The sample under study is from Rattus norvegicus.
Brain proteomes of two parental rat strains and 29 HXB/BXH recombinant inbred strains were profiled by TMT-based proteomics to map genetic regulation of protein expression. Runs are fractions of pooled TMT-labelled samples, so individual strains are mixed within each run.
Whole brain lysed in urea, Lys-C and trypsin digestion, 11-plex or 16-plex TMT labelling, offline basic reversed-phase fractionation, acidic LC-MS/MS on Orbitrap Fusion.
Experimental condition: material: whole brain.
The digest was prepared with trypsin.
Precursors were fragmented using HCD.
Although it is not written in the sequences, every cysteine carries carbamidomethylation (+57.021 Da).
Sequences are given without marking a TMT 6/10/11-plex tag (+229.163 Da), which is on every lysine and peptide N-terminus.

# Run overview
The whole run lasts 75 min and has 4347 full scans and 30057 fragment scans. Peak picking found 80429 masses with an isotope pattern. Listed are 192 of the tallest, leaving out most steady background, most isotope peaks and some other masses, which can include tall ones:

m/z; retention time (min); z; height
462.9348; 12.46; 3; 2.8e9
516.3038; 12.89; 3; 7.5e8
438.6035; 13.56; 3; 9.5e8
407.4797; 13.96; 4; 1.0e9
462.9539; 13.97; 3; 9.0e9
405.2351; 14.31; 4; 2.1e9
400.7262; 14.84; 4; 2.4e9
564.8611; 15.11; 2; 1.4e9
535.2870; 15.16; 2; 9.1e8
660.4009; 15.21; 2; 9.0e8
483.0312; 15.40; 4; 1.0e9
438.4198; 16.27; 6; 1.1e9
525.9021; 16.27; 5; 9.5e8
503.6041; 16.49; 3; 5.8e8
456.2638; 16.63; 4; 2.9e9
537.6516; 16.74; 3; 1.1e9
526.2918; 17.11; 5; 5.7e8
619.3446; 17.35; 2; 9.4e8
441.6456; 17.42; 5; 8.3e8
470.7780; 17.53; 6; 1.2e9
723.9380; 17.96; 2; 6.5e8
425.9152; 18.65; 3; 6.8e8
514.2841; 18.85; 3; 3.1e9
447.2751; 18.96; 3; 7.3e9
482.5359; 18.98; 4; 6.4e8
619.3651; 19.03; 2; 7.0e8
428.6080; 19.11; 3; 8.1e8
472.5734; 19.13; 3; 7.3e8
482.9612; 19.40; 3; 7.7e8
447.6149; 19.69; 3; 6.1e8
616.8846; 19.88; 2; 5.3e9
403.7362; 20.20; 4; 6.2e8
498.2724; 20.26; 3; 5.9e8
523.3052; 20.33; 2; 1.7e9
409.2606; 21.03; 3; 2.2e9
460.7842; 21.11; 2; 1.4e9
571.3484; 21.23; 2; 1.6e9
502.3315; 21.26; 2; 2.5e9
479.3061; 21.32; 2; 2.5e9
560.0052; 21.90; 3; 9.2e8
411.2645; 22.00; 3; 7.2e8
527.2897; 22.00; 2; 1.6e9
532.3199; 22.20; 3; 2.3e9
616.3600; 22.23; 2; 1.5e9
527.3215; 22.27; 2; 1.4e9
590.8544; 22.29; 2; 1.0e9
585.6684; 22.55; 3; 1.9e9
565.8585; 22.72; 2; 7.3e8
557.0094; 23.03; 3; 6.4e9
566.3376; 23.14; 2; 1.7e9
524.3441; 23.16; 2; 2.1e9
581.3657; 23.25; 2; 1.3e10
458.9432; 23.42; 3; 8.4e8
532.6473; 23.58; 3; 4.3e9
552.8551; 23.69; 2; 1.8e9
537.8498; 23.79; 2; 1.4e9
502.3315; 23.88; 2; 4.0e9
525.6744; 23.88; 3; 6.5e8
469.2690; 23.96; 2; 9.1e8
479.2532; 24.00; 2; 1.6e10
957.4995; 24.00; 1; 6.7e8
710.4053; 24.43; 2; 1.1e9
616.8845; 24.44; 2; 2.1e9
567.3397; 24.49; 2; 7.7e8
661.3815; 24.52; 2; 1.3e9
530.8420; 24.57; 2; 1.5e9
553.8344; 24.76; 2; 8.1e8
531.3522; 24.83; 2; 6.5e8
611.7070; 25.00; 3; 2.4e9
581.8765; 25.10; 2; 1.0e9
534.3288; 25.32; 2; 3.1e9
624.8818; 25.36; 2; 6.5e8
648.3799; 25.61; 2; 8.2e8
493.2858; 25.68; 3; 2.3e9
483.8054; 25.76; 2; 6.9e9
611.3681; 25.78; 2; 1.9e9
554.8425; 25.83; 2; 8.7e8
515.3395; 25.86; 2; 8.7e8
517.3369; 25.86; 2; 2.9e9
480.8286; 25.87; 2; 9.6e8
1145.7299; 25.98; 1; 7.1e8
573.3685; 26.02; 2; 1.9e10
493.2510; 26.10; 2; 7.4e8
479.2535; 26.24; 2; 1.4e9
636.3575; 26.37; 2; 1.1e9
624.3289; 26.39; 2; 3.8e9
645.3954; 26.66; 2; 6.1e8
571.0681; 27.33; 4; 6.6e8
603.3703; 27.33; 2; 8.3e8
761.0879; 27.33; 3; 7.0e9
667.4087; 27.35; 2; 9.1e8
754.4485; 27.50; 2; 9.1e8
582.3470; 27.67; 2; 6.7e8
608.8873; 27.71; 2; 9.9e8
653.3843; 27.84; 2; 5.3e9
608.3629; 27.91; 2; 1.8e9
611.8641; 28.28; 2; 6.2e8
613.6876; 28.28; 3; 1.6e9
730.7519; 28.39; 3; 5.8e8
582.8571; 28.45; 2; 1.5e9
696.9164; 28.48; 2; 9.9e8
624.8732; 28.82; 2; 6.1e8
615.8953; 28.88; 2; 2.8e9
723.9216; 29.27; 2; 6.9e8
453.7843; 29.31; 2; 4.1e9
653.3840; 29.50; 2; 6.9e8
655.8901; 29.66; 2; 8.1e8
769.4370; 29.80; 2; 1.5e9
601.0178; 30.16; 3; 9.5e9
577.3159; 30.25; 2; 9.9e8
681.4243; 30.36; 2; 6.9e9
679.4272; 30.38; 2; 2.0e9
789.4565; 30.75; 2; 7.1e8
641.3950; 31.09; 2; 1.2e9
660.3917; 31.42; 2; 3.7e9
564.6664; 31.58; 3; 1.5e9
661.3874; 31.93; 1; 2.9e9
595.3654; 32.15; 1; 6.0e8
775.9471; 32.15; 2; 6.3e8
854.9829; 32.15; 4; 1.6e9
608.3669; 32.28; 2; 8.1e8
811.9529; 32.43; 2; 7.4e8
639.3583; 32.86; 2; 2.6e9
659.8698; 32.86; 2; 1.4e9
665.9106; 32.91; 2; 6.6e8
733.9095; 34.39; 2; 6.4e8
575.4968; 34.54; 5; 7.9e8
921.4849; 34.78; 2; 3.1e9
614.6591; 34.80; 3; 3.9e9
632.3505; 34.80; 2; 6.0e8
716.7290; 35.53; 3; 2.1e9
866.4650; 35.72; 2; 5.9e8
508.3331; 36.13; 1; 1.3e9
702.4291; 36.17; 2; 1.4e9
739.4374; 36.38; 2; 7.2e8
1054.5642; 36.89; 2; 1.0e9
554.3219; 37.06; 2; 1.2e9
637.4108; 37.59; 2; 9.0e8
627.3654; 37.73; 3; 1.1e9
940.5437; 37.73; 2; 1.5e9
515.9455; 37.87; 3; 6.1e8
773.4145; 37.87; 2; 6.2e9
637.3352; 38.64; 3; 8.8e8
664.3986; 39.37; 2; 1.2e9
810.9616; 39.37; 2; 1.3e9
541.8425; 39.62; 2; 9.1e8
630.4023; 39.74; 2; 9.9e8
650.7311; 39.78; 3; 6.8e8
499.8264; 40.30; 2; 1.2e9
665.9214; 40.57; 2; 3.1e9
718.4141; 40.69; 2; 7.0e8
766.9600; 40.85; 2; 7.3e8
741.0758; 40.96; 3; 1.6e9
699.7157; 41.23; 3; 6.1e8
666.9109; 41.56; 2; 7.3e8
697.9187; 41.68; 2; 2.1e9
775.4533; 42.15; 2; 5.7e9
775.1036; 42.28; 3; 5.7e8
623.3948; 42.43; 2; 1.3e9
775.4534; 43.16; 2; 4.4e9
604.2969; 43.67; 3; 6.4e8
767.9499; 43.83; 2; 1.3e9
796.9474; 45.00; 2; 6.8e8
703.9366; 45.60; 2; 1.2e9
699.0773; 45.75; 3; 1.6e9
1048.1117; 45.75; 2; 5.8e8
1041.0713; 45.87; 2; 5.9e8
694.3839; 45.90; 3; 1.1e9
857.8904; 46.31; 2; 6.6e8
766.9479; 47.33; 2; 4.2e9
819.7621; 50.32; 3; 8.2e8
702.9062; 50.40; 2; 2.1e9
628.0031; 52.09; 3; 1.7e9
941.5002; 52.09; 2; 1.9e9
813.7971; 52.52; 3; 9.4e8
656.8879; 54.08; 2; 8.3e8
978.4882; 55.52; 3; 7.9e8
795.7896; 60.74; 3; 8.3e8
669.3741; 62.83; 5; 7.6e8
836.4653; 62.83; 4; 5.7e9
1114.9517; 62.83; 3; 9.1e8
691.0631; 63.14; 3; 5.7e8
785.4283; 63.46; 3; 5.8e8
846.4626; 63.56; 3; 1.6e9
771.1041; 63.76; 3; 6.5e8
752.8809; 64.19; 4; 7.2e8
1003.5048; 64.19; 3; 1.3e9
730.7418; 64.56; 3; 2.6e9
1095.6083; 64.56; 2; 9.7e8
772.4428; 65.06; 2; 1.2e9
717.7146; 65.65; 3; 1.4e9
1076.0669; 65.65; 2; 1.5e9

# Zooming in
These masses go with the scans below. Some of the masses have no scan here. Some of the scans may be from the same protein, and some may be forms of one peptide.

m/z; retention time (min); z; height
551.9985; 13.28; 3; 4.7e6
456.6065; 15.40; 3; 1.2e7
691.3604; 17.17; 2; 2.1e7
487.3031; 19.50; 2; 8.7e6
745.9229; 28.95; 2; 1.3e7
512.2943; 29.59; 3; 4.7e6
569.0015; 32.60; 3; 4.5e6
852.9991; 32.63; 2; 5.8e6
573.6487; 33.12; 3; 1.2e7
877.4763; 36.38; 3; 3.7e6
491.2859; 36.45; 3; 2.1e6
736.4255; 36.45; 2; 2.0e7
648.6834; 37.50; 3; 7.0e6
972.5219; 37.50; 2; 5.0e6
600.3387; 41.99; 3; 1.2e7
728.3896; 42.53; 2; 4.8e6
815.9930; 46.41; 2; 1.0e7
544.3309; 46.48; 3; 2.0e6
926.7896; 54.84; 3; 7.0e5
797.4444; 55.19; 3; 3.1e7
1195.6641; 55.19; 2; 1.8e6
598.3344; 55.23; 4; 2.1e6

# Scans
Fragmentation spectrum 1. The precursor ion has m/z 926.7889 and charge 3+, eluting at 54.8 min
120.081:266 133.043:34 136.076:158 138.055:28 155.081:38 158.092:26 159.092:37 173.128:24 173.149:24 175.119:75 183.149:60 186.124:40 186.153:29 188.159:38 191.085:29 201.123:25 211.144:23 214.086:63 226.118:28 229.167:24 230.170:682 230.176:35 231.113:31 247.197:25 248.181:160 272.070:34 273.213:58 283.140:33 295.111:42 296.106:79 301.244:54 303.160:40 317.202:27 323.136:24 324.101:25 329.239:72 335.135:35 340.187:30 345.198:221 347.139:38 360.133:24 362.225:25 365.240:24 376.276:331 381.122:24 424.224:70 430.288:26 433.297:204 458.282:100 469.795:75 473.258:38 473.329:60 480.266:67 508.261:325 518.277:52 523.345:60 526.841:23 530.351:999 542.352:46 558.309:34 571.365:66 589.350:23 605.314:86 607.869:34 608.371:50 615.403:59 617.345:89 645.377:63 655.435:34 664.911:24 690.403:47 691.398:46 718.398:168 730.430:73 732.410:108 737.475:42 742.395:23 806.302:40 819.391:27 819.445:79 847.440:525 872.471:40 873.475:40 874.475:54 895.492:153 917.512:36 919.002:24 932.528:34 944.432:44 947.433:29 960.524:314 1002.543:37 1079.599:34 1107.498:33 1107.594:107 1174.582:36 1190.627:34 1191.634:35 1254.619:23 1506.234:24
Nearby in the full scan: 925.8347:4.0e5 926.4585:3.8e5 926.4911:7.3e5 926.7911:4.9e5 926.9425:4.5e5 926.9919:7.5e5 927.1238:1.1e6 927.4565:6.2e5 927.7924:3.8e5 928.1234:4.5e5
Fragment matches: 376.276 [y1 +K], 433.297 [y2 +G], 530.351 [y3 +P], 645.377 [y4 +D], 732.410 [y5 +S], 1002.543 [y8 +GNV], 345.198 [b1 +D], 508.261 [b2 +Y], 605.314 [b3 +P], 718.398 [b4 +L], 847.440 [b5 +E], 960.524 [b6 +L], 1107.594 [b7 +F], 1254.619 [b8 +M(ox)], 1190.627 [b8-64], 317.202 [a1], 480.266 [a2], 690.403 [a4], 819.445 [a5], 932.528 [a6], 1079.599 [a7], 155.081 [internal-PG], 183.149 [internal-PL-28], 211.144 [internal-PL], 295.111 [internal-FM(ox)], 296.106 [internal-CY-28], 324.101 [internal-CY], 335.135 [internal-YGN], 340.187 [internal-PLE], 347.139 [internal-M(ox)AQ], 360.133 [internal-AQC], 381.122 [internal-CYG], 120.081 [immonium F], 133.043 [immonium C(cam)], 136.076 [immonium Y], 230.170 [whole tag], 1191.634 [b8-64 isotope]
Sequence: DYPLELFM(ox)AQCYGNVSDPGK (0.99)
Protein: 2-oxoisovalerate dehydrogenase subunit alpha, mitochondrial (Bckdha, P11960)
Looks chimeric with: SSNVLSEDQDSYLCNVTLFK, 3+, precursor 926.47. Ions: 518.277 [b3], 523.345 [y2], 617.345 [b4], 730.430 [b5], 737.475 [y4]

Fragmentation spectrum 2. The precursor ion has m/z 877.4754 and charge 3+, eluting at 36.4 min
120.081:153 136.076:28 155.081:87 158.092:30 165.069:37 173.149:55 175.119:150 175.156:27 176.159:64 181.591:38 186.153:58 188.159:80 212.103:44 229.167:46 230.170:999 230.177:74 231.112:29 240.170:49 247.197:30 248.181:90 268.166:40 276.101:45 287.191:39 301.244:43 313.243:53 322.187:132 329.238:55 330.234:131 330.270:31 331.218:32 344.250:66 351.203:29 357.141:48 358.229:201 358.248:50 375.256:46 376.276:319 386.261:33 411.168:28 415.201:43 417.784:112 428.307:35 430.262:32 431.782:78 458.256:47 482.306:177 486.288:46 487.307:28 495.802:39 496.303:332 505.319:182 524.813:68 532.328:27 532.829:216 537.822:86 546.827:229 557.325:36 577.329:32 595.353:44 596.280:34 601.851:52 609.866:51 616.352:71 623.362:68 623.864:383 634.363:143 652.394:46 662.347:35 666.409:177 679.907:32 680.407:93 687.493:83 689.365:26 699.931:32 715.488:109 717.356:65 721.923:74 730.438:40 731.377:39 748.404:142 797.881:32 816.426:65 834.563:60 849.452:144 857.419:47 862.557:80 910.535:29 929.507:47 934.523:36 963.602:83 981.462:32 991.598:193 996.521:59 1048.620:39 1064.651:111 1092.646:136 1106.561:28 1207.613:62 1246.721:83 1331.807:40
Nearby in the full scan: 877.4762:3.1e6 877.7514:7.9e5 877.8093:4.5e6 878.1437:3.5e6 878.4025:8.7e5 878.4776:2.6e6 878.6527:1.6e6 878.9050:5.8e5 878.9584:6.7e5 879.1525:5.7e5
Fragment matches: 376.276 [y1 +K], 505.319 [y2 +E], 634.363 [y3 +E], 748.404 [y4 +N], 849.452 [y5 +T], 996.521 [y6 +F], 358.229 [b1 +Q], 715.488 [b2 +K], 358.248 [b2^2+], 862.557 [b3 +F], 431.782 [b3^2+], 991.598 [b4 +E], 496.303 [b4^2+], 1092.646 [b5 +T], 546.827 [b5^2+], 595.353 [b6^2+ +P], 1246.721 [b7 +G], 623.864 [b7^2+], 680.407 [b8^2+ +I], 487.307 [y2-18], 616.352 [y3-18], 731.377 [y4-17], 1106.561 [y7-18], 1207.613 [y8-64], 537.822 [b5-18^2+], 330.234 [a1], 687.493 [a2], 834.563 [a3], 963.602 [a4], 1064.651 [a5], 155.081 [internal-PG], 268.166 [internal-PGI], 276.101 [internal-M(ox)Q], 415.201 [internal-PGIM(ox)], 120.081 [immonium F], 230.170 [whole tag]
Sequence: QKFETPGIM(ox)QFTNEEK (0.99)
Protein: 2-oxoglutarate dehydrogenase complex component E1 (Ogdh, Q5XI78)

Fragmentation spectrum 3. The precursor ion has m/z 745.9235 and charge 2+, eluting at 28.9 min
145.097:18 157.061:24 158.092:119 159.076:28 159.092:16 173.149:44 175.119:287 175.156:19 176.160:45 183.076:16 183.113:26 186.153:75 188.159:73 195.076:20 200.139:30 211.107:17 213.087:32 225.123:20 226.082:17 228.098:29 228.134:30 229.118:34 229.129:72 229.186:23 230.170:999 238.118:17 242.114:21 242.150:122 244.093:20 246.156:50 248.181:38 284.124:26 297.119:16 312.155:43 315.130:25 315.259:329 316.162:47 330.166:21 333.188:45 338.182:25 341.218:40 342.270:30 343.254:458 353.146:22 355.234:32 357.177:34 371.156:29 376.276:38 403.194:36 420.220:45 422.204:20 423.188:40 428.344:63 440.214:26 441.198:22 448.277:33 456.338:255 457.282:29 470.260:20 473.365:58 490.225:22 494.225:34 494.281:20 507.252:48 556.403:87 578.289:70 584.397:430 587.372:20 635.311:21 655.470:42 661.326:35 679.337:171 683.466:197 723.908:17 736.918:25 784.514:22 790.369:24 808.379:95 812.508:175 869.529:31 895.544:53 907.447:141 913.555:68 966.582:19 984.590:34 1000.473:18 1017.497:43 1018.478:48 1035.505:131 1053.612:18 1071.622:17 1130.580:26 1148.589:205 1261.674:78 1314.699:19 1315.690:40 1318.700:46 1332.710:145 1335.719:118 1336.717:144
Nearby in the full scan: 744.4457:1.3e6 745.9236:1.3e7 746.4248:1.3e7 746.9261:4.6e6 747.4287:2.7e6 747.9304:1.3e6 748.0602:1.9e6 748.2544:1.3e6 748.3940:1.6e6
Fragment matches: 175.119 [y1 +R], 246.156 [y2 +A], 333.188 [y3 +S], 420.220 [y4 +S], 507.252 [y5 +S], 578.289 [y6 +A], 679.337 [y7 +T], 808.379 [y8 +E], 907.447 [y9 +V], 1035.505 [y10 +Q], 1148.589 [y11 +L], 343.254 [b1 +L], 456.338 [b2 +L], 584.397 [b3 +Q], 683.466 [b4 +V], 812.508 [b5 +E], 913.555 [b6 +T], 984.590 [b7 +A], 1071.622 [b8 +S], 158.092 [y1-17], 229.129 [y2-17], 316.162 [y3-17], 403.194 [y4-17], 490.225 [y5-17], 661.326 [y7-18], 790.369 [y8-18], 1017.497 [y10-18], 1018.478 [y10-17], 1130.580 [y11-18], 895.544 [b6-18], 966.582 [b7-18], 1053.612 [b8-18], 315.259 [a1], 428.344 [a2], 556.403 [a3], 655.470 [a4], 784.514 [a5], 736.918 [precursor-18^2+], 159.076 [internal-AS], 200.139 [internal-QV-28], 211.107 [internal-VE-18], 228.134 [internal-QV], 229.118 [internal-VE], 242.150 [internal-LQ], 312.155 [internal-VET-18], 330.166 [internal-VET], 341.218 [internal-LQV], 357.177 [internal-QVE], 470.260 [internal-LQVE], 230.170 [whole tag]
Sequence: LLQVETASSSAR (0.99)
Protein: Nuclear mitotic apparatus protein 1 (Numa1, F1LW91)

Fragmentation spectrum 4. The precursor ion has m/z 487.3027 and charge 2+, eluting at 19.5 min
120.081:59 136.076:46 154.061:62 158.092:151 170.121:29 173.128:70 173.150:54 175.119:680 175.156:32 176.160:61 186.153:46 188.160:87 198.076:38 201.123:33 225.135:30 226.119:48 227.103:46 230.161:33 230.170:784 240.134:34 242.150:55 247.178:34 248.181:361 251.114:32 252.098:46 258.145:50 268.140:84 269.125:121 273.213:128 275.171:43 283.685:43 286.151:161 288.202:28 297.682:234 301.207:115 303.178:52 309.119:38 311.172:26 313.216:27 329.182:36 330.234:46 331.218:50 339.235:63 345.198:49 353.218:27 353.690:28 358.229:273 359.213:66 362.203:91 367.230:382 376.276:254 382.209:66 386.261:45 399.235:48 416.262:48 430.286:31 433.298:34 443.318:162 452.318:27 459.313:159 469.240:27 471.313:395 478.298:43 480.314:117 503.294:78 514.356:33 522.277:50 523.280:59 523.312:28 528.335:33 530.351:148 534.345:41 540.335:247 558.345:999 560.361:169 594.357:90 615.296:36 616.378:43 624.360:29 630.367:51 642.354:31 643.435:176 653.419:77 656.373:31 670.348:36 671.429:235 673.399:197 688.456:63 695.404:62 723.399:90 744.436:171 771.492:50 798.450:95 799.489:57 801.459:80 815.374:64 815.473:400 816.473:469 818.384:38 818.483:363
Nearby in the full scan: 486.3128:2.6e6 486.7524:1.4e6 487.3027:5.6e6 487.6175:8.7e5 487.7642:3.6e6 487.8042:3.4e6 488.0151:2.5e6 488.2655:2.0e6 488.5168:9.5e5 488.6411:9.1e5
Fragment matches: 175.119 [y1 +R], 303.178 [y2 +Q], 416.262 [y3 +L], 503.294 [y4 +S], 616.378 [y5 +L], 673.399 [y6 +G], 301.207 [b1 +A], 358.229 [b2 +G], 471.313 [b3 +L], 558.345 [b4 +S], 671.429 [b5 +L], 799.489 [b6 +Q], 158.092 [y1-17], 286.151 [y2-17], 399.235 [y3-17], 656.373 [y6-17], 540.335 [b4-18], 653.419 [b5-18], 273.213 [a1], 330.234 [a2], 443.318 [a3], 530.351 [a4], 643.435 [a5], 771.492 [a6], 478.298 [precursor-18^2+], 240.134 [internal-GLS-18], 258.145 [internal-GLS], 311.172 [internal-SLQ-18], 329.182 [internal-SLQ], 230.170 [whole tag]
Sequence: AGLSLQR (0.98)
Protein: RCG25289 (Epm2aip1, A6I3J2)

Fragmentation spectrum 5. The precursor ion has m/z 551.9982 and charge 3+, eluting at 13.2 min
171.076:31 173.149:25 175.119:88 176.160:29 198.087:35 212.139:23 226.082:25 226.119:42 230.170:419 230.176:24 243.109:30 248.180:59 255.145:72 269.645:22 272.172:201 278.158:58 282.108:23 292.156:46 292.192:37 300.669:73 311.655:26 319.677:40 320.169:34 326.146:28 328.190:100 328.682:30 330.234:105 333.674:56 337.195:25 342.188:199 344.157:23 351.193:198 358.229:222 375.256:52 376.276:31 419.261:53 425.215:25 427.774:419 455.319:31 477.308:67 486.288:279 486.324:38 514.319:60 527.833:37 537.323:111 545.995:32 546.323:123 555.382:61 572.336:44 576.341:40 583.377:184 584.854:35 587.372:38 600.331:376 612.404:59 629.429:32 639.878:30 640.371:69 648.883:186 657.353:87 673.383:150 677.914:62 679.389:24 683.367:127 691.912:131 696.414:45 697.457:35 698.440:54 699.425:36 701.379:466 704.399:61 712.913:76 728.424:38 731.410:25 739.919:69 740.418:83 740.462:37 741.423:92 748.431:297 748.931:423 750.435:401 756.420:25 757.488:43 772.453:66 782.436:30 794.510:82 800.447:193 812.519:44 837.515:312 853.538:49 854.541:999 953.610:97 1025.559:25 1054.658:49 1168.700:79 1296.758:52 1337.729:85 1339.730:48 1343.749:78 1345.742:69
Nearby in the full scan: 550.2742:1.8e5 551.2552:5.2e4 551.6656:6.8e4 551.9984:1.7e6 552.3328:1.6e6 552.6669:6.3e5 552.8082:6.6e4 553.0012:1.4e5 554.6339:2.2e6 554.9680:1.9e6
Fragment matches: 175.119 [y1 +R], 272.172 [y2 +P], 629.429 [y3 +K], 757.488 [y4 +Q], 854.541 [y5 +P], 427.774 [y5^2+], 953.610 [y6 +V], 477.308 [y6^2+], 1054.658 [y7 +T], 527.833 [y7^2+], 1168.700 [y8 +N], 584.854 [y8^2+], 1296.758 [y9 +Q], 648.883 [y9^2+], 358.229 [b1 +Q], 486.288 [b2 +Q], 600.331 [b3 +N], 701.379 [b4 +T], 800.447 [b5 +V], 1025.559 [b7 +PQ], 691.912 [b8^2+ +K], 255.145 [y2-17], 612.404 [y3-17], 740.462 [y4-17], 837.515 [y5-17], 419.261 [y5-17^2+], 576.341 [y8-17^2+], 639.878 [y9-18^2+], 640.371 [y9-17^2+], 683.367 [b4-18], 782.436 [b5-18], 330.234 [a1], 572.336 [a3], 673.383 [a4], 772.453 [a5], 545.995 [precursor-18^3+], 546.323 [precursor-17^3+], 226.119 [internal-PQ], 243.109 [internal-QN], 326.146 [internal-QNT-18], 344.157 [internal-QNT], 455.319 [internal-KP], 486.324 [internal-QK], 583.377 [internal-PQK], 230.170 [whole tag]
Sequence: QQNTVPQKPR (0.99)
Protein: Polymerase delta-interacting protein 3 (Poldip3, A6HT84)

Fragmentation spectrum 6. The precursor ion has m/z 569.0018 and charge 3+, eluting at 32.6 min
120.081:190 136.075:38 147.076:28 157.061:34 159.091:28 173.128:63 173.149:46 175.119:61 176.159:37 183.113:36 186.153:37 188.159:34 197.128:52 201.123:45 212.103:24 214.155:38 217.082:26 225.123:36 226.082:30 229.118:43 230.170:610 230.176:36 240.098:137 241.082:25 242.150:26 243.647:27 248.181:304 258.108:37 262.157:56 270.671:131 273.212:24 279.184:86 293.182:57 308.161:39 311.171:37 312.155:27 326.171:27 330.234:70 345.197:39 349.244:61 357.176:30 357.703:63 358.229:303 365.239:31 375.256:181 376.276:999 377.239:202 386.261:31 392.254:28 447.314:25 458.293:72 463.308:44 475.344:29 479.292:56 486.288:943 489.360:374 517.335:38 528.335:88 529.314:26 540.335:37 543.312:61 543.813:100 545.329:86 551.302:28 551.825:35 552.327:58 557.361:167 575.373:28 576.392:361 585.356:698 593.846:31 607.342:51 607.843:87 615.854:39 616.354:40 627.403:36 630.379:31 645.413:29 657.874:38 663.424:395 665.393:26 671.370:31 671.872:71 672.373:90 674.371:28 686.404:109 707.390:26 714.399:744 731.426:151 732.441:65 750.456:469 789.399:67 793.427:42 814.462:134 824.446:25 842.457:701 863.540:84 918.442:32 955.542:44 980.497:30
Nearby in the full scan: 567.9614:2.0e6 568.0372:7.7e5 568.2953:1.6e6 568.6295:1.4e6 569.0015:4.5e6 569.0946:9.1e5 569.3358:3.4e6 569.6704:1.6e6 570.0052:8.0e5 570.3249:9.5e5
Fragment matches: 376.276 [y1 +K], 489.360 [y2 +L], 576.392 [y3 +S], 663.424 [y4 +S], 750.456 [y5 +S], 863.540 [y6 +L], 358.229 [b1 +Q], 486.288 [b2 +Q], 585.356 [b3 +V], 714.399 [b4 +E], 842.457 [b5 +Q], 955.542 [b6 +L], 645.413 [y4-18], 732.441 [y5-18], 551.825 [y8-18^2+], 824.446 [b5-18], 330.234 [a1], 458.293 [a2], 557.361 [a3], 686.404 [a4], 814.462 [a5], 173.128 [internal-LS-28], 183.113 [internal-LS-18], 201.123 [internal-LS], 214.155 [internal-QL-28], 229.118 [internal-VE], 240.098 [internal-EQ-18], 242.150 [internal-QL], 258.108 [internal-EQ], 357.176 [internal-QVE], 230.170 [whole tag]
Sequence: QQVEQLSSSLK (0.99)
Protein: Nuclear mitotic apparatus protein 1 (Numa1, F1LW91)

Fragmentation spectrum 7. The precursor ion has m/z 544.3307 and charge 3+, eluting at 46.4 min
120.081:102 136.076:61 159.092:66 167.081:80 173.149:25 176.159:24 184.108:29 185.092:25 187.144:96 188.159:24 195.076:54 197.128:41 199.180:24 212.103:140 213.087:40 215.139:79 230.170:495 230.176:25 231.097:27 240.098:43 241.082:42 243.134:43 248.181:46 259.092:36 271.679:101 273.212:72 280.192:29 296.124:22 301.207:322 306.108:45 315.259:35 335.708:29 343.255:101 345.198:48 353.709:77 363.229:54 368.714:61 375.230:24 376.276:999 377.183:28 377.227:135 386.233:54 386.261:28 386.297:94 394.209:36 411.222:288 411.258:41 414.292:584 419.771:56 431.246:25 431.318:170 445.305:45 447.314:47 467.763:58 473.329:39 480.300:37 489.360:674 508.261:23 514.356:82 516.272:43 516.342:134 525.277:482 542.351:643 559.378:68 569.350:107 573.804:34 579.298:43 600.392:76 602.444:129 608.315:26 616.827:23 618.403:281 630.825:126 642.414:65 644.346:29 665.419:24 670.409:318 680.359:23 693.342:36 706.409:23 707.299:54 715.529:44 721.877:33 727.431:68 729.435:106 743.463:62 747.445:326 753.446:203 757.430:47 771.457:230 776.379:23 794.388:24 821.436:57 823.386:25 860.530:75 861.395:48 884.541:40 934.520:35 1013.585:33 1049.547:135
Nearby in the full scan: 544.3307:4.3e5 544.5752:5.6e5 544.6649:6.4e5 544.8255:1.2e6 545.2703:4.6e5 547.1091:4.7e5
Fragment matches: 376.276 [y1 +K], 489.360 [y2 +L], 618.403 [y3 +E], 747.445 [y4 +E], 860.530 [y5 +L], 301.207 [b1 +A], 414.292 [b2 +L], 542.351 [b3 +Q], 670.409 [b4 +Q], 771.457 [b5 +T], 884.541 [b6 +L], 1013.585 [b7 +E], 600.392 [y3-18], 729.435 [y4-18], 753.446 [b5-18], 273.212 [a1], 386.297 [a2], 514.356 [a3], 642.414 [a4], 743.463 [a5], 187.144 [internal-TL-28], 197.128 [internal-TL-18], 215.139 [internal-TL], 231.097 [internal-EE-28], 241.082 [internal-EE-18], 243.134 [internal-LE], 259.092 [internal-EE], 230.170 [whole tag]
Sequence: ALQQTLEELK (0.99)
Protein: Nuclear mitotic apparatus protein 1 (Numa1, F1LW91)

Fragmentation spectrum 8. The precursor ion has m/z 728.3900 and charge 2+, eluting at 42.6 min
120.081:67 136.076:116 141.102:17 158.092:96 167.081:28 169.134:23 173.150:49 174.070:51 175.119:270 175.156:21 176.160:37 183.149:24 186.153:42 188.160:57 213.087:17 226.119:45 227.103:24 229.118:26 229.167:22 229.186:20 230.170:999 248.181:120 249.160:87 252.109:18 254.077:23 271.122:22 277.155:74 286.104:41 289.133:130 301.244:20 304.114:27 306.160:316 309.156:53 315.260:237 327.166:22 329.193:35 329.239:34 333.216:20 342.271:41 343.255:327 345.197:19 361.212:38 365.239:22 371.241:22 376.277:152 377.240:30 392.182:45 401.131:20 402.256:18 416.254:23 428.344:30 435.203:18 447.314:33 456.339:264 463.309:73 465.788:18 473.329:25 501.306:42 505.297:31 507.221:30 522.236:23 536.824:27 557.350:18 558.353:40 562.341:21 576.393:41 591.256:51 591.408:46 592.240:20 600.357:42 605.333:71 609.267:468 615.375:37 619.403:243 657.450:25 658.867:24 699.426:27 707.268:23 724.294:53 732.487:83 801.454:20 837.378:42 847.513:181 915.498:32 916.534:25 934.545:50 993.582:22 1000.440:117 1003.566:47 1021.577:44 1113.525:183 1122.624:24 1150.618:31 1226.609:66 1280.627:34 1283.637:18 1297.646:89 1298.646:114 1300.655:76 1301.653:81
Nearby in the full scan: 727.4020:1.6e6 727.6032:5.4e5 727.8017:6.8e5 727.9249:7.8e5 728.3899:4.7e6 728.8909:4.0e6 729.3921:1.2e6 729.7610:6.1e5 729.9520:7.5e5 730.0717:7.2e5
Fragment matches: 175.119 [y1 +R], 306.160 [y2 +M], 435.203 [y3 +E], 522.236 [y4 +S], 609.267 [y5 +S], 724.294 [y6 +D], 837.378 [y7 +L], 1000.440 [y8 +Y], 1113.525 [y9 +L], 343.255 [b1 +I], 456.339 [b2 +L], 619.403 [b3 +Y], 732.487 [b4 +L], 847.513 [b5 +D], 934.545 [b6 +S], 1021.577 [b7 +S], 1150.618 [b8 +E], 158.092 [y1-17], 289.133 [y2-17], 591.256 [y5-18], 592.240 [y5-17], 707.268 [y6-17], 916.534 [b6-18], 1003.566 [b7-18], 315.260 [a1], 428.344 [a2], 591.408 [a3], 993.582 [a7], 1122.624 [a8], 229.118 [internal-LD], 249.160 [internal-LY-28], 277.155 [internal-LY], 286.104 [internal-SSE-18], 304.114 [internal-SSE], 392.182 [internal-YLD], 136.076 [immonium Y], 230.170 [whole tag]
Sequence: ILYLDSSEMR (0.99)
Protein: Extended synaptotagmin-1 (Esyt1, Q9Z1X1)

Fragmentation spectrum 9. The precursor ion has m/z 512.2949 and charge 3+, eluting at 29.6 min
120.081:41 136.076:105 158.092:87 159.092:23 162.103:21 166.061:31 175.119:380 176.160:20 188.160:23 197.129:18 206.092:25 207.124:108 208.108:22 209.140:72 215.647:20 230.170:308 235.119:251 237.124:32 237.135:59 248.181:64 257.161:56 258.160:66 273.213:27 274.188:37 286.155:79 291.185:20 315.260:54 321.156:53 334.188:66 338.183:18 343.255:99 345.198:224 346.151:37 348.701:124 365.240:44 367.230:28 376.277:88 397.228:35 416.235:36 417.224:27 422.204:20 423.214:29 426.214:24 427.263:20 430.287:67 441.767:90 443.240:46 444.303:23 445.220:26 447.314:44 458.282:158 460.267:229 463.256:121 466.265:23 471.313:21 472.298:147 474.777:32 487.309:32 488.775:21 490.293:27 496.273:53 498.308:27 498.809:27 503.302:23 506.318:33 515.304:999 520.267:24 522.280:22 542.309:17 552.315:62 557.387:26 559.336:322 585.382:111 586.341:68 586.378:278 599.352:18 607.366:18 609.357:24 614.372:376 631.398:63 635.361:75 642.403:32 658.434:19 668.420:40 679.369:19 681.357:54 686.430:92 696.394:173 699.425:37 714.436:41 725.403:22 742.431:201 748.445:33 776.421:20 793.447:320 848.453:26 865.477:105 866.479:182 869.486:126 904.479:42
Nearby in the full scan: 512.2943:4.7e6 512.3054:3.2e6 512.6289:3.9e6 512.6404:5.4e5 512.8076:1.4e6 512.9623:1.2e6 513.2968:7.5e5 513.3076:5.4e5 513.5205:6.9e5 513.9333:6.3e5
Fragment matches: 175.119 [y1 +R], 274.188 [y2 +V], 460.267 [y3 +W], 559.336 [y4 +V], 696.394 [y5 +H], 348.701 [y5^2+], 793.447 [y6 +P], 397.228 [y6^2+], 345.198 [b1 +D], 458.282 [b2 +I], 515.304 [b3 +G], 614.372 [b4 +V], 742.431 [b5 +Q], 488.775 [b7^2+ +PH], 158.092 [y1-17], 257.161 [y2-17], 443.240 [y3-17], 542.309 [y4-17], 679.369 [y5-17], 776.421 [y6-17], 904.479 [y7-17], 725.403 [b5-17], 430.287 [a2], 487.309 [a3], 586.378 [a4], 714.436 [a5], 207.124 [internal-PH-28], 209.140 [internal-HV-28], 235.119 [internal-PH], 237.135 [internal-HV], 258.160 [internal-VW-28], 286.155 [internal-VW], 334.188 [internal-PHV], 423.214 [internal-HVW], 520.267 [internal-PHVW], 522.280 [internal-HVWV], 159.092 [immonium W], 230.170 [whole tag]
Sequence: DIGVQPHVWVR (0.99)
Protein: Diacylglycerol kinase alpha (Dgka, P51556)

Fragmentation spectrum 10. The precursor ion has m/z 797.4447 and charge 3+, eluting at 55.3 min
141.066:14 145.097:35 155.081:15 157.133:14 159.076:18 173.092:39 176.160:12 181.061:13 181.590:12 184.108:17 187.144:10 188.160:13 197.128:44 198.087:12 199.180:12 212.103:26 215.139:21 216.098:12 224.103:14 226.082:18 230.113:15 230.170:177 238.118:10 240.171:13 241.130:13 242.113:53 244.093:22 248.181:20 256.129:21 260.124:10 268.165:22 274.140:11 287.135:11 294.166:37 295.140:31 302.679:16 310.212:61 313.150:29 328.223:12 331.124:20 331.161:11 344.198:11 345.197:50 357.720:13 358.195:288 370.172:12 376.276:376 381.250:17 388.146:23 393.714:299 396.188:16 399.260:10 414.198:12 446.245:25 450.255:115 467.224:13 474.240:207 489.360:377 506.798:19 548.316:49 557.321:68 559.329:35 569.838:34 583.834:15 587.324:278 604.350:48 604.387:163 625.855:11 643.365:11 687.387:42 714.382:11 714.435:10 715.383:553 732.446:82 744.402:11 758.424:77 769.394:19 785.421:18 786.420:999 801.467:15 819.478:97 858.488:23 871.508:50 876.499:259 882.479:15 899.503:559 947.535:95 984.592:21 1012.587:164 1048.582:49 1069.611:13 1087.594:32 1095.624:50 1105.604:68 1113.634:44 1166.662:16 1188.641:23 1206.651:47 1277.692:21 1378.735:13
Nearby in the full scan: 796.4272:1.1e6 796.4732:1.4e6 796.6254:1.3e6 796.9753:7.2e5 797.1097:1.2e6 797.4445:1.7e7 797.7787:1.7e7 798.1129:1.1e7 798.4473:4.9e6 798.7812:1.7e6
Fragment matches: 376.276 [y1 +K], 489.360 [y2 +I], 604.387 [y3 +D], 732.446 [y4 +Q], 819.478 [y5 +S], 876.499 [y6 +G], 947.535 [y7 +A], 1048.582 [y8 +T], 1105.604 [y9 +G], 1206.651 [y10 +T], 1277.692 [y11 +A], 1378.735 [y12 +T], 345.197 [b1 +D], 474.240 [b2 +E], 587.324 [b3 +L], 715.383 [b4 +Q], 786.420 [b5 +A], 899.503 [b6 +L], 1012.587 [b7 +L], 1113.634 [b8 +T], 714.435 [y4-18], 357.720 [y4-18^2+], 801.467 [y5-18], 858.488 [y6-18], 1087.594 [y9-18], 1188.641 [y10-18], 769.394 [b5-17], 882.479 [b6-17], 1095.624 [b8-18], 1166.662 [b9-18], 446.245 [a2], 559.329 [a3], 687.387 [a4], 758.424 [a5], 871.508 [a6], 984.592 [a7], 141.066 [internal-TG-18], 145.097 [internal-TA-28], 155.081 [internal-TA-18], 159.076 [internal-TG], 173.092 [internal-TA], 187.144 [internal-LT-28], 197.128 [internal-LT-18], 198.087 [internal-SQ-18], 212.103 [internal-ATG-18], 215.139 [internal-LT], 216.098 [internal-SQ], 230.113 [internal-ATG], 242.113 [internal-TGT-18], 244.093 [internal-QD], 256.129 [internal-TAT-18], 260.124 [internal-TGT], 274.140 [internal-TAT], 287.135 [internal-GTAG], 310.212 [internal-LLT-18], 328.223 [internal-LLT], 331.124 [internal-SQD], 331.161 [internal-TATG], 388.146 [internal-GSQD], 399.260 [internal-ALLT], 230.170 [whole tag]
Sequence: DELQALLTATGTAGSQDIK (0.99)
Protein: Alpha-1-syntrophin (Snta1, A0A8J8Y1B9)

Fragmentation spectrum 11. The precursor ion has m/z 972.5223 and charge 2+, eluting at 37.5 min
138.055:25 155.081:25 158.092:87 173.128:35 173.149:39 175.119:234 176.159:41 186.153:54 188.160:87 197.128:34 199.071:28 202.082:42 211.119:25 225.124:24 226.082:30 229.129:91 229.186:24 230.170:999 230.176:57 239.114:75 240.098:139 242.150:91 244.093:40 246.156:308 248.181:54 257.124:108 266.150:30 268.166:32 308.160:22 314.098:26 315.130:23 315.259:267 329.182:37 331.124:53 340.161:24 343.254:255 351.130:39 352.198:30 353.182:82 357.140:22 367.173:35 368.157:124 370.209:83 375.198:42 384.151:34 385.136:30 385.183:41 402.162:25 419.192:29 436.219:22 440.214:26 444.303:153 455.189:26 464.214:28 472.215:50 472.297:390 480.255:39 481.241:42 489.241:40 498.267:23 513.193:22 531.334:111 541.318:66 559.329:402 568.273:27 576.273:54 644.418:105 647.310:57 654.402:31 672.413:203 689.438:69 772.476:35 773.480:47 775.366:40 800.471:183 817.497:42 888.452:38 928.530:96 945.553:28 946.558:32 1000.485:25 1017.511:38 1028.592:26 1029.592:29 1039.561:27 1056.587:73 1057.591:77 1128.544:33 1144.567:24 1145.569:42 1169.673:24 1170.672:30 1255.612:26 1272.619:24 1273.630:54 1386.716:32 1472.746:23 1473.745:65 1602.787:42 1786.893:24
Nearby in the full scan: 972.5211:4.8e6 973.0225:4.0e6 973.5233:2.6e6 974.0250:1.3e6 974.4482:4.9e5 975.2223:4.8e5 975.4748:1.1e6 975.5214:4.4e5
Fragment matches: 175.119 [y1 +R], 246.156 [y2 +A], 375.198 [y3 +E], 489.241 [y4 +N], 576.273 [y5 +S], 647.310 [y6 +A], 775.366 [y7 +Q], 888.452 [y8 +L], 1144.567 [y10 +QQ], 1272.619 [y11 +Q], 1472.746 [y13 +SL], 343.254 [b1 +L], 472.297 [b2 +E], 559.329 [b3 +S], 672.413 [b4 +L], 800.471 [b5 +Q], 928.530 [b6 +Q], 1056.587 [b7 +Q], 1169.673 [b8 +L], 158.092 [y1-17], 229.129 [y2-17], 472.215 [y4-17], 436.219 [y8-17^2+], 1255.612 [y11-17], 541.318 [b3-18], 654.402 [b4-18], 1039.561 [b7-17], 315.259 [a1], 444.303 [a2], 531.334 [a3], 644.418 [a4], 772.476 [a5], 1028.592 [a7], 202.082 [internal-SN], 226.082 [internal-NE-18], 242.150 [internal-LQ], 244.093 [internal-NE], 257.124 [internal-QQ], 315.130 [internal-NEA], 329.182 [internal-SLQ], 331.124 [internal-SNE], 370.209 [internal-LQQ], 385.183 [internal-QQQ], 402.162 [internal-ASNE], 498.267 [internal-LQQQ], 230.170 [whole tag], 1029.592 [a7 isotope], 1057.591 [b7 isotope], 1170.672 [b8 isotope]
Sequence: LESLQQQLQASNEAR (0.99)
Protein: Nuclear mitotic apparatus protein 1 (Numa1, F1LW91)

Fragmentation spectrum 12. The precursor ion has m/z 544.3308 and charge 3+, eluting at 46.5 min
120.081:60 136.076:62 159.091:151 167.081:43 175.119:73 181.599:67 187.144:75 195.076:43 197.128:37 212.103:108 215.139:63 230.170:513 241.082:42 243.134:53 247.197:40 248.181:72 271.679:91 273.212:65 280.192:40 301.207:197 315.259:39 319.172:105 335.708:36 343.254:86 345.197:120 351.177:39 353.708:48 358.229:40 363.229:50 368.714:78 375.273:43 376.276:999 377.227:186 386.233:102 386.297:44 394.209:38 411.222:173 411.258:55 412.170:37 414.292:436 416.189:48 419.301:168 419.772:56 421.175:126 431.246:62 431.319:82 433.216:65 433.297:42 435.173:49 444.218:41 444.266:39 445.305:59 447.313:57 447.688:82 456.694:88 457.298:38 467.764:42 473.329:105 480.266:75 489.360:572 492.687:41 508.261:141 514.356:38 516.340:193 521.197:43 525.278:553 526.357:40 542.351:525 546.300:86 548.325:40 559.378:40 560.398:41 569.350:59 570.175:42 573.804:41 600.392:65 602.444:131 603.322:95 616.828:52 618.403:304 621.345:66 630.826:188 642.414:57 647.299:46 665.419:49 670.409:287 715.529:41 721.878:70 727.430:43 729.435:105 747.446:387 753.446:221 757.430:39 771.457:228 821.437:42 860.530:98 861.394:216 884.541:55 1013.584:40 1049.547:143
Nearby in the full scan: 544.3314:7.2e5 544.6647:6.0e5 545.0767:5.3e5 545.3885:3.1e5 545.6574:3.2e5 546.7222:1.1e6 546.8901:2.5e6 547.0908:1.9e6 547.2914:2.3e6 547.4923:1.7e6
Same precursor as scan 7 and at about the same time. Recurring here: scan 7's b5, b6, b7, y1, y2, y3, y4 and y5.
Fragment matches: 376.276 [y1 +K], 489.360 [y2 +L], 618.403 [y3 +E], 747.446 [y4 +E], 860.530 [y5 +L], 444.266 [y9^3+], 301.207 [b1 +A], 414.292 [b2 +L], 542.351 [b3 +Q], 670.409 [b4 +Q], 771.457 [b5 +T], 884.541 [b6 +L], 1013.584 [b7 +E], 600.392 [y3-18], 729.435 [y4-18], 753.446 [b5-18], 273.212 [a1], 386.297 [a2], 514.356 [a3], 642.414 [a4], 187.144 [internal-TL-28], 197.128 [internal-TL-18], 215.139 [internal-TL], 243.134 [internal-LE], 230.170 [whole tag]
Sequence: ALQQTLEELK (0.99)
Protein: Nuclear mitotic apparatus protein 1 (Numa1, F1LW91)

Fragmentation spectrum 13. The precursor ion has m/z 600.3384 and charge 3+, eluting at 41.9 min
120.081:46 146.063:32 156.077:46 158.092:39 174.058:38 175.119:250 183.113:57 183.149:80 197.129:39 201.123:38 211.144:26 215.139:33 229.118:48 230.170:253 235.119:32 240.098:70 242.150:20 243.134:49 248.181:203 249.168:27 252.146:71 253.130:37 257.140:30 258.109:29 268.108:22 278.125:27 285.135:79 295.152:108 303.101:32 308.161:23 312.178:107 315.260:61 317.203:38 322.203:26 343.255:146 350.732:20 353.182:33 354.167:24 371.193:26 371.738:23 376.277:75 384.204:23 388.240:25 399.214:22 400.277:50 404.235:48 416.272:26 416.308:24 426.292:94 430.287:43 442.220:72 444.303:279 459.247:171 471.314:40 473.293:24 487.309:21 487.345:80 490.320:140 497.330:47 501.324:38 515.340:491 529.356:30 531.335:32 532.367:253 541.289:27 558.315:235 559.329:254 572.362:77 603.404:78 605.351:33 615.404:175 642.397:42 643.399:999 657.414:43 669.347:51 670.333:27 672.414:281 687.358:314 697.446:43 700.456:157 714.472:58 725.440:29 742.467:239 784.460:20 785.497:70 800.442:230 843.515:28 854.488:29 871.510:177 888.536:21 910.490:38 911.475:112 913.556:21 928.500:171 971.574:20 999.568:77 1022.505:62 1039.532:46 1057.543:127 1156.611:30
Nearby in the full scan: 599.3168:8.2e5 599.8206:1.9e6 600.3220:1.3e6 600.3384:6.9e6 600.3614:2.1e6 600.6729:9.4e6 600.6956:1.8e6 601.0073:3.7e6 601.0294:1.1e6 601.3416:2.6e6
Fragment matches: 175.119 [y1 +R], 312.178 [y2 +H], 459.247 [y3 +F], 558.315 [y4 +V], 687.358 [y5 +E], 800.442 [y6 +L], 928.500 [y7 +Q], 1057.543 [y8 +E], 1156.611 [y9 +V], 343.255 [b1 +L], 444.303 [b2 +T], 515.340 [b3 +A], 643.399 [b4 +Q], 742.467 [b5 +V], 871.510 [b6 +E], 999.568 [b7 +Q], 158.092 [y1-17], 295.152 [y2-17], 442.220 [y3-17], 541.289 [y4-17], 669.347 [y5-18], 670.333 [y5-17], 910.490 [y7-18], 911.475 [y7-17], 1039.532 [y8-18], 426.292 [b2-18], 497.330 [b3-18], 725.440 [b5-17], 854.488 [b6-17], 315.260 [a1], 416.308 [a2], 487.345 [a3], 615.404 [a4], 714.472 [a5], 843.515 [a6], 971.574 [a7], 201.123 [internal-VE-28], 215.139 [internal-LE-28], 229.118 [internal-VE], 240.098 [internal-EQ-18], 242.150 [internal-QL], 243.134 [internal-LE], 257.140 [internal-FH-28], 258.109 [internal-EQ], 285.135 [internal-FH], 353.182 [internal-EQL-18], 371.193 [internal-EQL], 384.204 [internal-VFH], 120.081 [immonium F], 230.170 [whole tag]
Sequence: LTAQVEQLEVFHR (0.99)
Protein: Nuclear mitotic apparatus protein 1 (Numa1, F1LW91)

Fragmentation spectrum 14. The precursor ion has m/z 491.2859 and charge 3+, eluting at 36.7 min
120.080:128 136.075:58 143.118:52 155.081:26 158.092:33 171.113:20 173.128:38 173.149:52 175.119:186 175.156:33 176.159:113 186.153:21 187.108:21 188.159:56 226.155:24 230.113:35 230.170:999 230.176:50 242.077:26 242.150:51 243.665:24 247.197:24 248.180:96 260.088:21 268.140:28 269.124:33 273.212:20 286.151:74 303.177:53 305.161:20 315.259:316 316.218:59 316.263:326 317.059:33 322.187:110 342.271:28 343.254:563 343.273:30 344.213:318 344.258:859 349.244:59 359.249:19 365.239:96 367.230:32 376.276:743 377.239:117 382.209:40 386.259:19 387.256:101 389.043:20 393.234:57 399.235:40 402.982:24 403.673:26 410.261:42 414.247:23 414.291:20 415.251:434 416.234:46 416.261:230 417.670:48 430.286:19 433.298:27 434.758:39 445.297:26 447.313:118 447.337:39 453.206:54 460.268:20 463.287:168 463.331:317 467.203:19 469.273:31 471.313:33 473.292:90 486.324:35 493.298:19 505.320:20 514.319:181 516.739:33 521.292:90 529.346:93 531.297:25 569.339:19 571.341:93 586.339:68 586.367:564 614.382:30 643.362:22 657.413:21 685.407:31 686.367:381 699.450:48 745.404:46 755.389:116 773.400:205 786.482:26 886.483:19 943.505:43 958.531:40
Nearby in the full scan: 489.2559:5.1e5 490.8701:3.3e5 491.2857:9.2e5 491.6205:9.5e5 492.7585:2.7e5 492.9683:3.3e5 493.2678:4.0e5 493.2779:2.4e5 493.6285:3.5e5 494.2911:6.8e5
Fragment matches: 175.119 [y1 +R], 303.177 [y2 +Q], 416.261 [y3 +L], 529.346 [y4 +I], 586.367 [y5 +G], 699.450 [y6 +L], 786.482 [y7 +S], 958.531 [y9 +GD], 344.213 [b1 +N], 415.251 [b2 +A], 514.319 [b3 +V], 571.341 [b4 +G], 686.367 [b5 +D], 773.400 [b6 +S], 886.483 [b7 +L], 943.505 [b8 +G], 158.092 [y1-17], 286.151 [y2-17], 399.235 [y3-17], 569.339 [y5-17], 755.389 [b6-18], 316.218 [a1], 387.256 [a2], 486.324 [a3], 745.404 [a6], 242.077 [internal-GDS-18], 260.088 [internal-GDS], 230.170 [whole tag]
Sequence: NAVGDSLGILQR (0.99)
Protein: Vesicular glutamate transporter 3 (Slc17a8, Q7TSF2)

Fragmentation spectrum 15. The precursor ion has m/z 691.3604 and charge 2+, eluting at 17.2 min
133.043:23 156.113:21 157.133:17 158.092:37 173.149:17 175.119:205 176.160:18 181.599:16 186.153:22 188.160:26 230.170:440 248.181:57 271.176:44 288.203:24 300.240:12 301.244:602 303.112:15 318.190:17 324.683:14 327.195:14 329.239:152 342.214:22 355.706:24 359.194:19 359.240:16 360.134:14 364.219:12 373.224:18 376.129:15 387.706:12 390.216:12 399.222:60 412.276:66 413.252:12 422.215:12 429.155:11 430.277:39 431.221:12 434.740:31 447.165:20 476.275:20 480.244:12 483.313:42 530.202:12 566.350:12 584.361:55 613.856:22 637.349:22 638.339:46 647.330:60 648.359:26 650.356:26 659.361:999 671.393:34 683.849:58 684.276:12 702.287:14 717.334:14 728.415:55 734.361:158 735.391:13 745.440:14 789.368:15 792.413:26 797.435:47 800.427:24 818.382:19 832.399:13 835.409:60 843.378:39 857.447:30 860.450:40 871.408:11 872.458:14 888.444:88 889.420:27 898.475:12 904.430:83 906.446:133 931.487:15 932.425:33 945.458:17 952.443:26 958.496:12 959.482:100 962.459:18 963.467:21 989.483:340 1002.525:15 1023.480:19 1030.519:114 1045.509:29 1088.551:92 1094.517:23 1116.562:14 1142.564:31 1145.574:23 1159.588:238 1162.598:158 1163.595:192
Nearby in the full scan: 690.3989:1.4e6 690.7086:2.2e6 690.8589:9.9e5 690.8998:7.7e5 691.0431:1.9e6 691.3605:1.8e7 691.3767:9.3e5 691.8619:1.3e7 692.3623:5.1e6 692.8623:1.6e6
Fragment matches: 175.119 [y1 +R], 288.203 [y2 +I], 359.240 [y3 +A], 430.277 [y4 +A], 647.330 [y6 +GC], 734.361 [y7 +S], 835.409 [y8 +T], 906.446 [y9 +A], 329.239 [b1 +V], 476.275 [b2 +M(ox)], 648.359 [b4 +AT], 735.391 [b5 +S], 792.413 [b6 +G], 952.443 [b7 +C], 1023.480 [b8 +A], 1094.517 [b9 +A], 158.092 [y1-17], 271.176 [y2-17], 342.214 [y3-17], 413.252 [y4-17], 717.334 [y7-17], 818.382 [y8-17], 888.444 [y9-18], 889.420 [y9-17], 989.483 [y10-64], 412.276 [b2-64], 483.313 [b3-64], 584.361 [b4-64], 671.393 [b5-64], 728.415 [b6-64], 959.482 [b8-64], 1030.519 [b9-64], 301.244 [a1], 659.361 [precursor-64^2+], 303.112 [internal-CAA], 360.134 [internal-GCAA], 376.129 [internal-SGCA], 133.043 [immonium C(cam)], 230.170 [whole tag]
Sequence: VM(ox)ATSGCAAIR (0.99)
Protein: Cytoplasmic linker associated protein 2 (Clasp2, A0A8I5ZKF9)

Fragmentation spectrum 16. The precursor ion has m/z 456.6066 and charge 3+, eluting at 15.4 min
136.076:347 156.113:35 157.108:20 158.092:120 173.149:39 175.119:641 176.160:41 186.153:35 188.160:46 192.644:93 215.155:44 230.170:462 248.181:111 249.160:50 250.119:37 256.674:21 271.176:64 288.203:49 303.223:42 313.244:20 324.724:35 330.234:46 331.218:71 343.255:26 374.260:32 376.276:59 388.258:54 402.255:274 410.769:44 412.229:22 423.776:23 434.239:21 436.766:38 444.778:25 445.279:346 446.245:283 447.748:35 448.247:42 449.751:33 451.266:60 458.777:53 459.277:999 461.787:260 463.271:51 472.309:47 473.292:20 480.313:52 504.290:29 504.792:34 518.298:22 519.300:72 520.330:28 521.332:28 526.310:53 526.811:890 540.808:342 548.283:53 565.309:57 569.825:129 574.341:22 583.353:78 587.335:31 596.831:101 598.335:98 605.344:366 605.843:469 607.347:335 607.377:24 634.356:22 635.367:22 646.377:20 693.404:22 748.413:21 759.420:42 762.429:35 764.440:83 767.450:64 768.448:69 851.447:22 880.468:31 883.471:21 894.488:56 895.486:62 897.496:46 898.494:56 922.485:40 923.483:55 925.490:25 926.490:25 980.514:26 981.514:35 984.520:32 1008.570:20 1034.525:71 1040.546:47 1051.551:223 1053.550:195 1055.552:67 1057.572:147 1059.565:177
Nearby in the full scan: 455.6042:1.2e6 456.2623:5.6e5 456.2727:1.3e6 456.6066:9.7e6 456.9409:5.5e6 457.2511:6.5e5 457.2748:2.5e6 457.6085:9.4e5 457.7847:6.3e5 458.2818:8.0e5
Fragment matches: 175.119 [y1 +R], 288.203 [y2 +I], 451.266 [y3 +Y], 565.309 [y4 +N], 461.787 [y5^2+ +K], 519.300 [y6^2+ +D], 331.218 [b1 +T], 446.245 [b2 +D], 402.255 [b3^2+ +K], 459.277 [b4^2+ +N], 540.808 [b5^2+ +Y], 157.108 [y1-18], 158.092 [y1-17], 271.176 [y2-17], 434.239 [y3-17], 548.283 [y4-17], 303.223 [a1], 587.335 [internal-DKN], 635.367 [internal-KNY], 136.076 [immonium Y], 230.170 [whole tag]
Sequence: TDKNYIR (0.99)
Protein: BAG family molecular chaperone regulator 5 (Bag5, Q5QJC9)

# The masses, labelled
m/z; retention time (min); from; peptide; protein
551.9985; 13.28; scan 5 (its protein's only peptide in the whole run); QQNTVPQKPR; Poldip3 (rests on one peptide)
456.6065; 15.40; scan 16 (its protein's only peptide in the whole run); TDKNYIR; Bag5 (rests on one peptide)
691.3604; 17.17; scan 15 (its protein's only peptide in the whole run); VM(ox)ATSGCAAIR; Clasp2 (rests on one peptide)
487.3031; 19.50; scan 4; AGLSLQR; Epm2aip1
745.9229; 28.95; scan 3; LLQVETASSSAR; Numa1
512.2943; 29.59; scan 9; DIGVQPHVWVR; Dgka
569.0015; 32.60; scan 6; QQVEQLSSSLK; Numa1
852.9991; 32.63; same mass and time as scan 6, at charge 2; QQVEQLSSSLK; Numa1
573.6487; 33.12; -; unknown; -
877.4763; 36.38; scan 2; QKFETPGIM(ox)QFTNEEK; Ogdh
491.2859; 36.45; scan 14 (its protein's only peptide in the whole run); NAVGDSLGILQR; Slc17a8 (rests on one peptide)
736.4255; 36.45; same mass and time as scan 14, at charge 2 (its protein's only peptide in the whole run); NAVGDSLGILQR; Slc17a8 (rests on one peptide)
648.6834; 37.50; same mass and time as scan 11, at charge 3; LESLQQQLQASNEAR; Numa1
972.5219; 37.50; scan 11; LESLQQQLQASNEAR; Numa1
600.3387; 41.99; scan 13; LTAQVEQLEVFHR; Numa1
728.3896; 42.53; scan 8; ILYLDSSEMR; Esyt1
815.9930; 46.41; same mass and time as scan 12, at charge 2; ALQQTLEELK; Numa1
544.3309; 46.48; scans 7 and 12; ALQQTLEELK; Numa1
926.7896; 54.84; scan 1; DYPLELFM(ox)AQCYGNVSDPGK; Bckdha
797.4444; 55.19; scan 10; DELQALLTATGTAGSQDIK; Snta1
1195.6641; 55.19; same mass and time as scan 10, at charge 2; DELQALLTATGTAGSQDIK; Snta1
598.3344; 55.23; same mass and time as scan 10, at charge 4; DELQALLTATGTAGSQDIK; Snta1

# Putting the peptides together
- Scans 3, 6, 7, 11, 12 and 13: 5 peptides of Nuclear mitotic apparatus protein 1 (Numa1, F1LW91). These scans cover residues 545-555, 611-625, 1069-1078, 1265-1276 and 1527-1539 of its 2106 residues.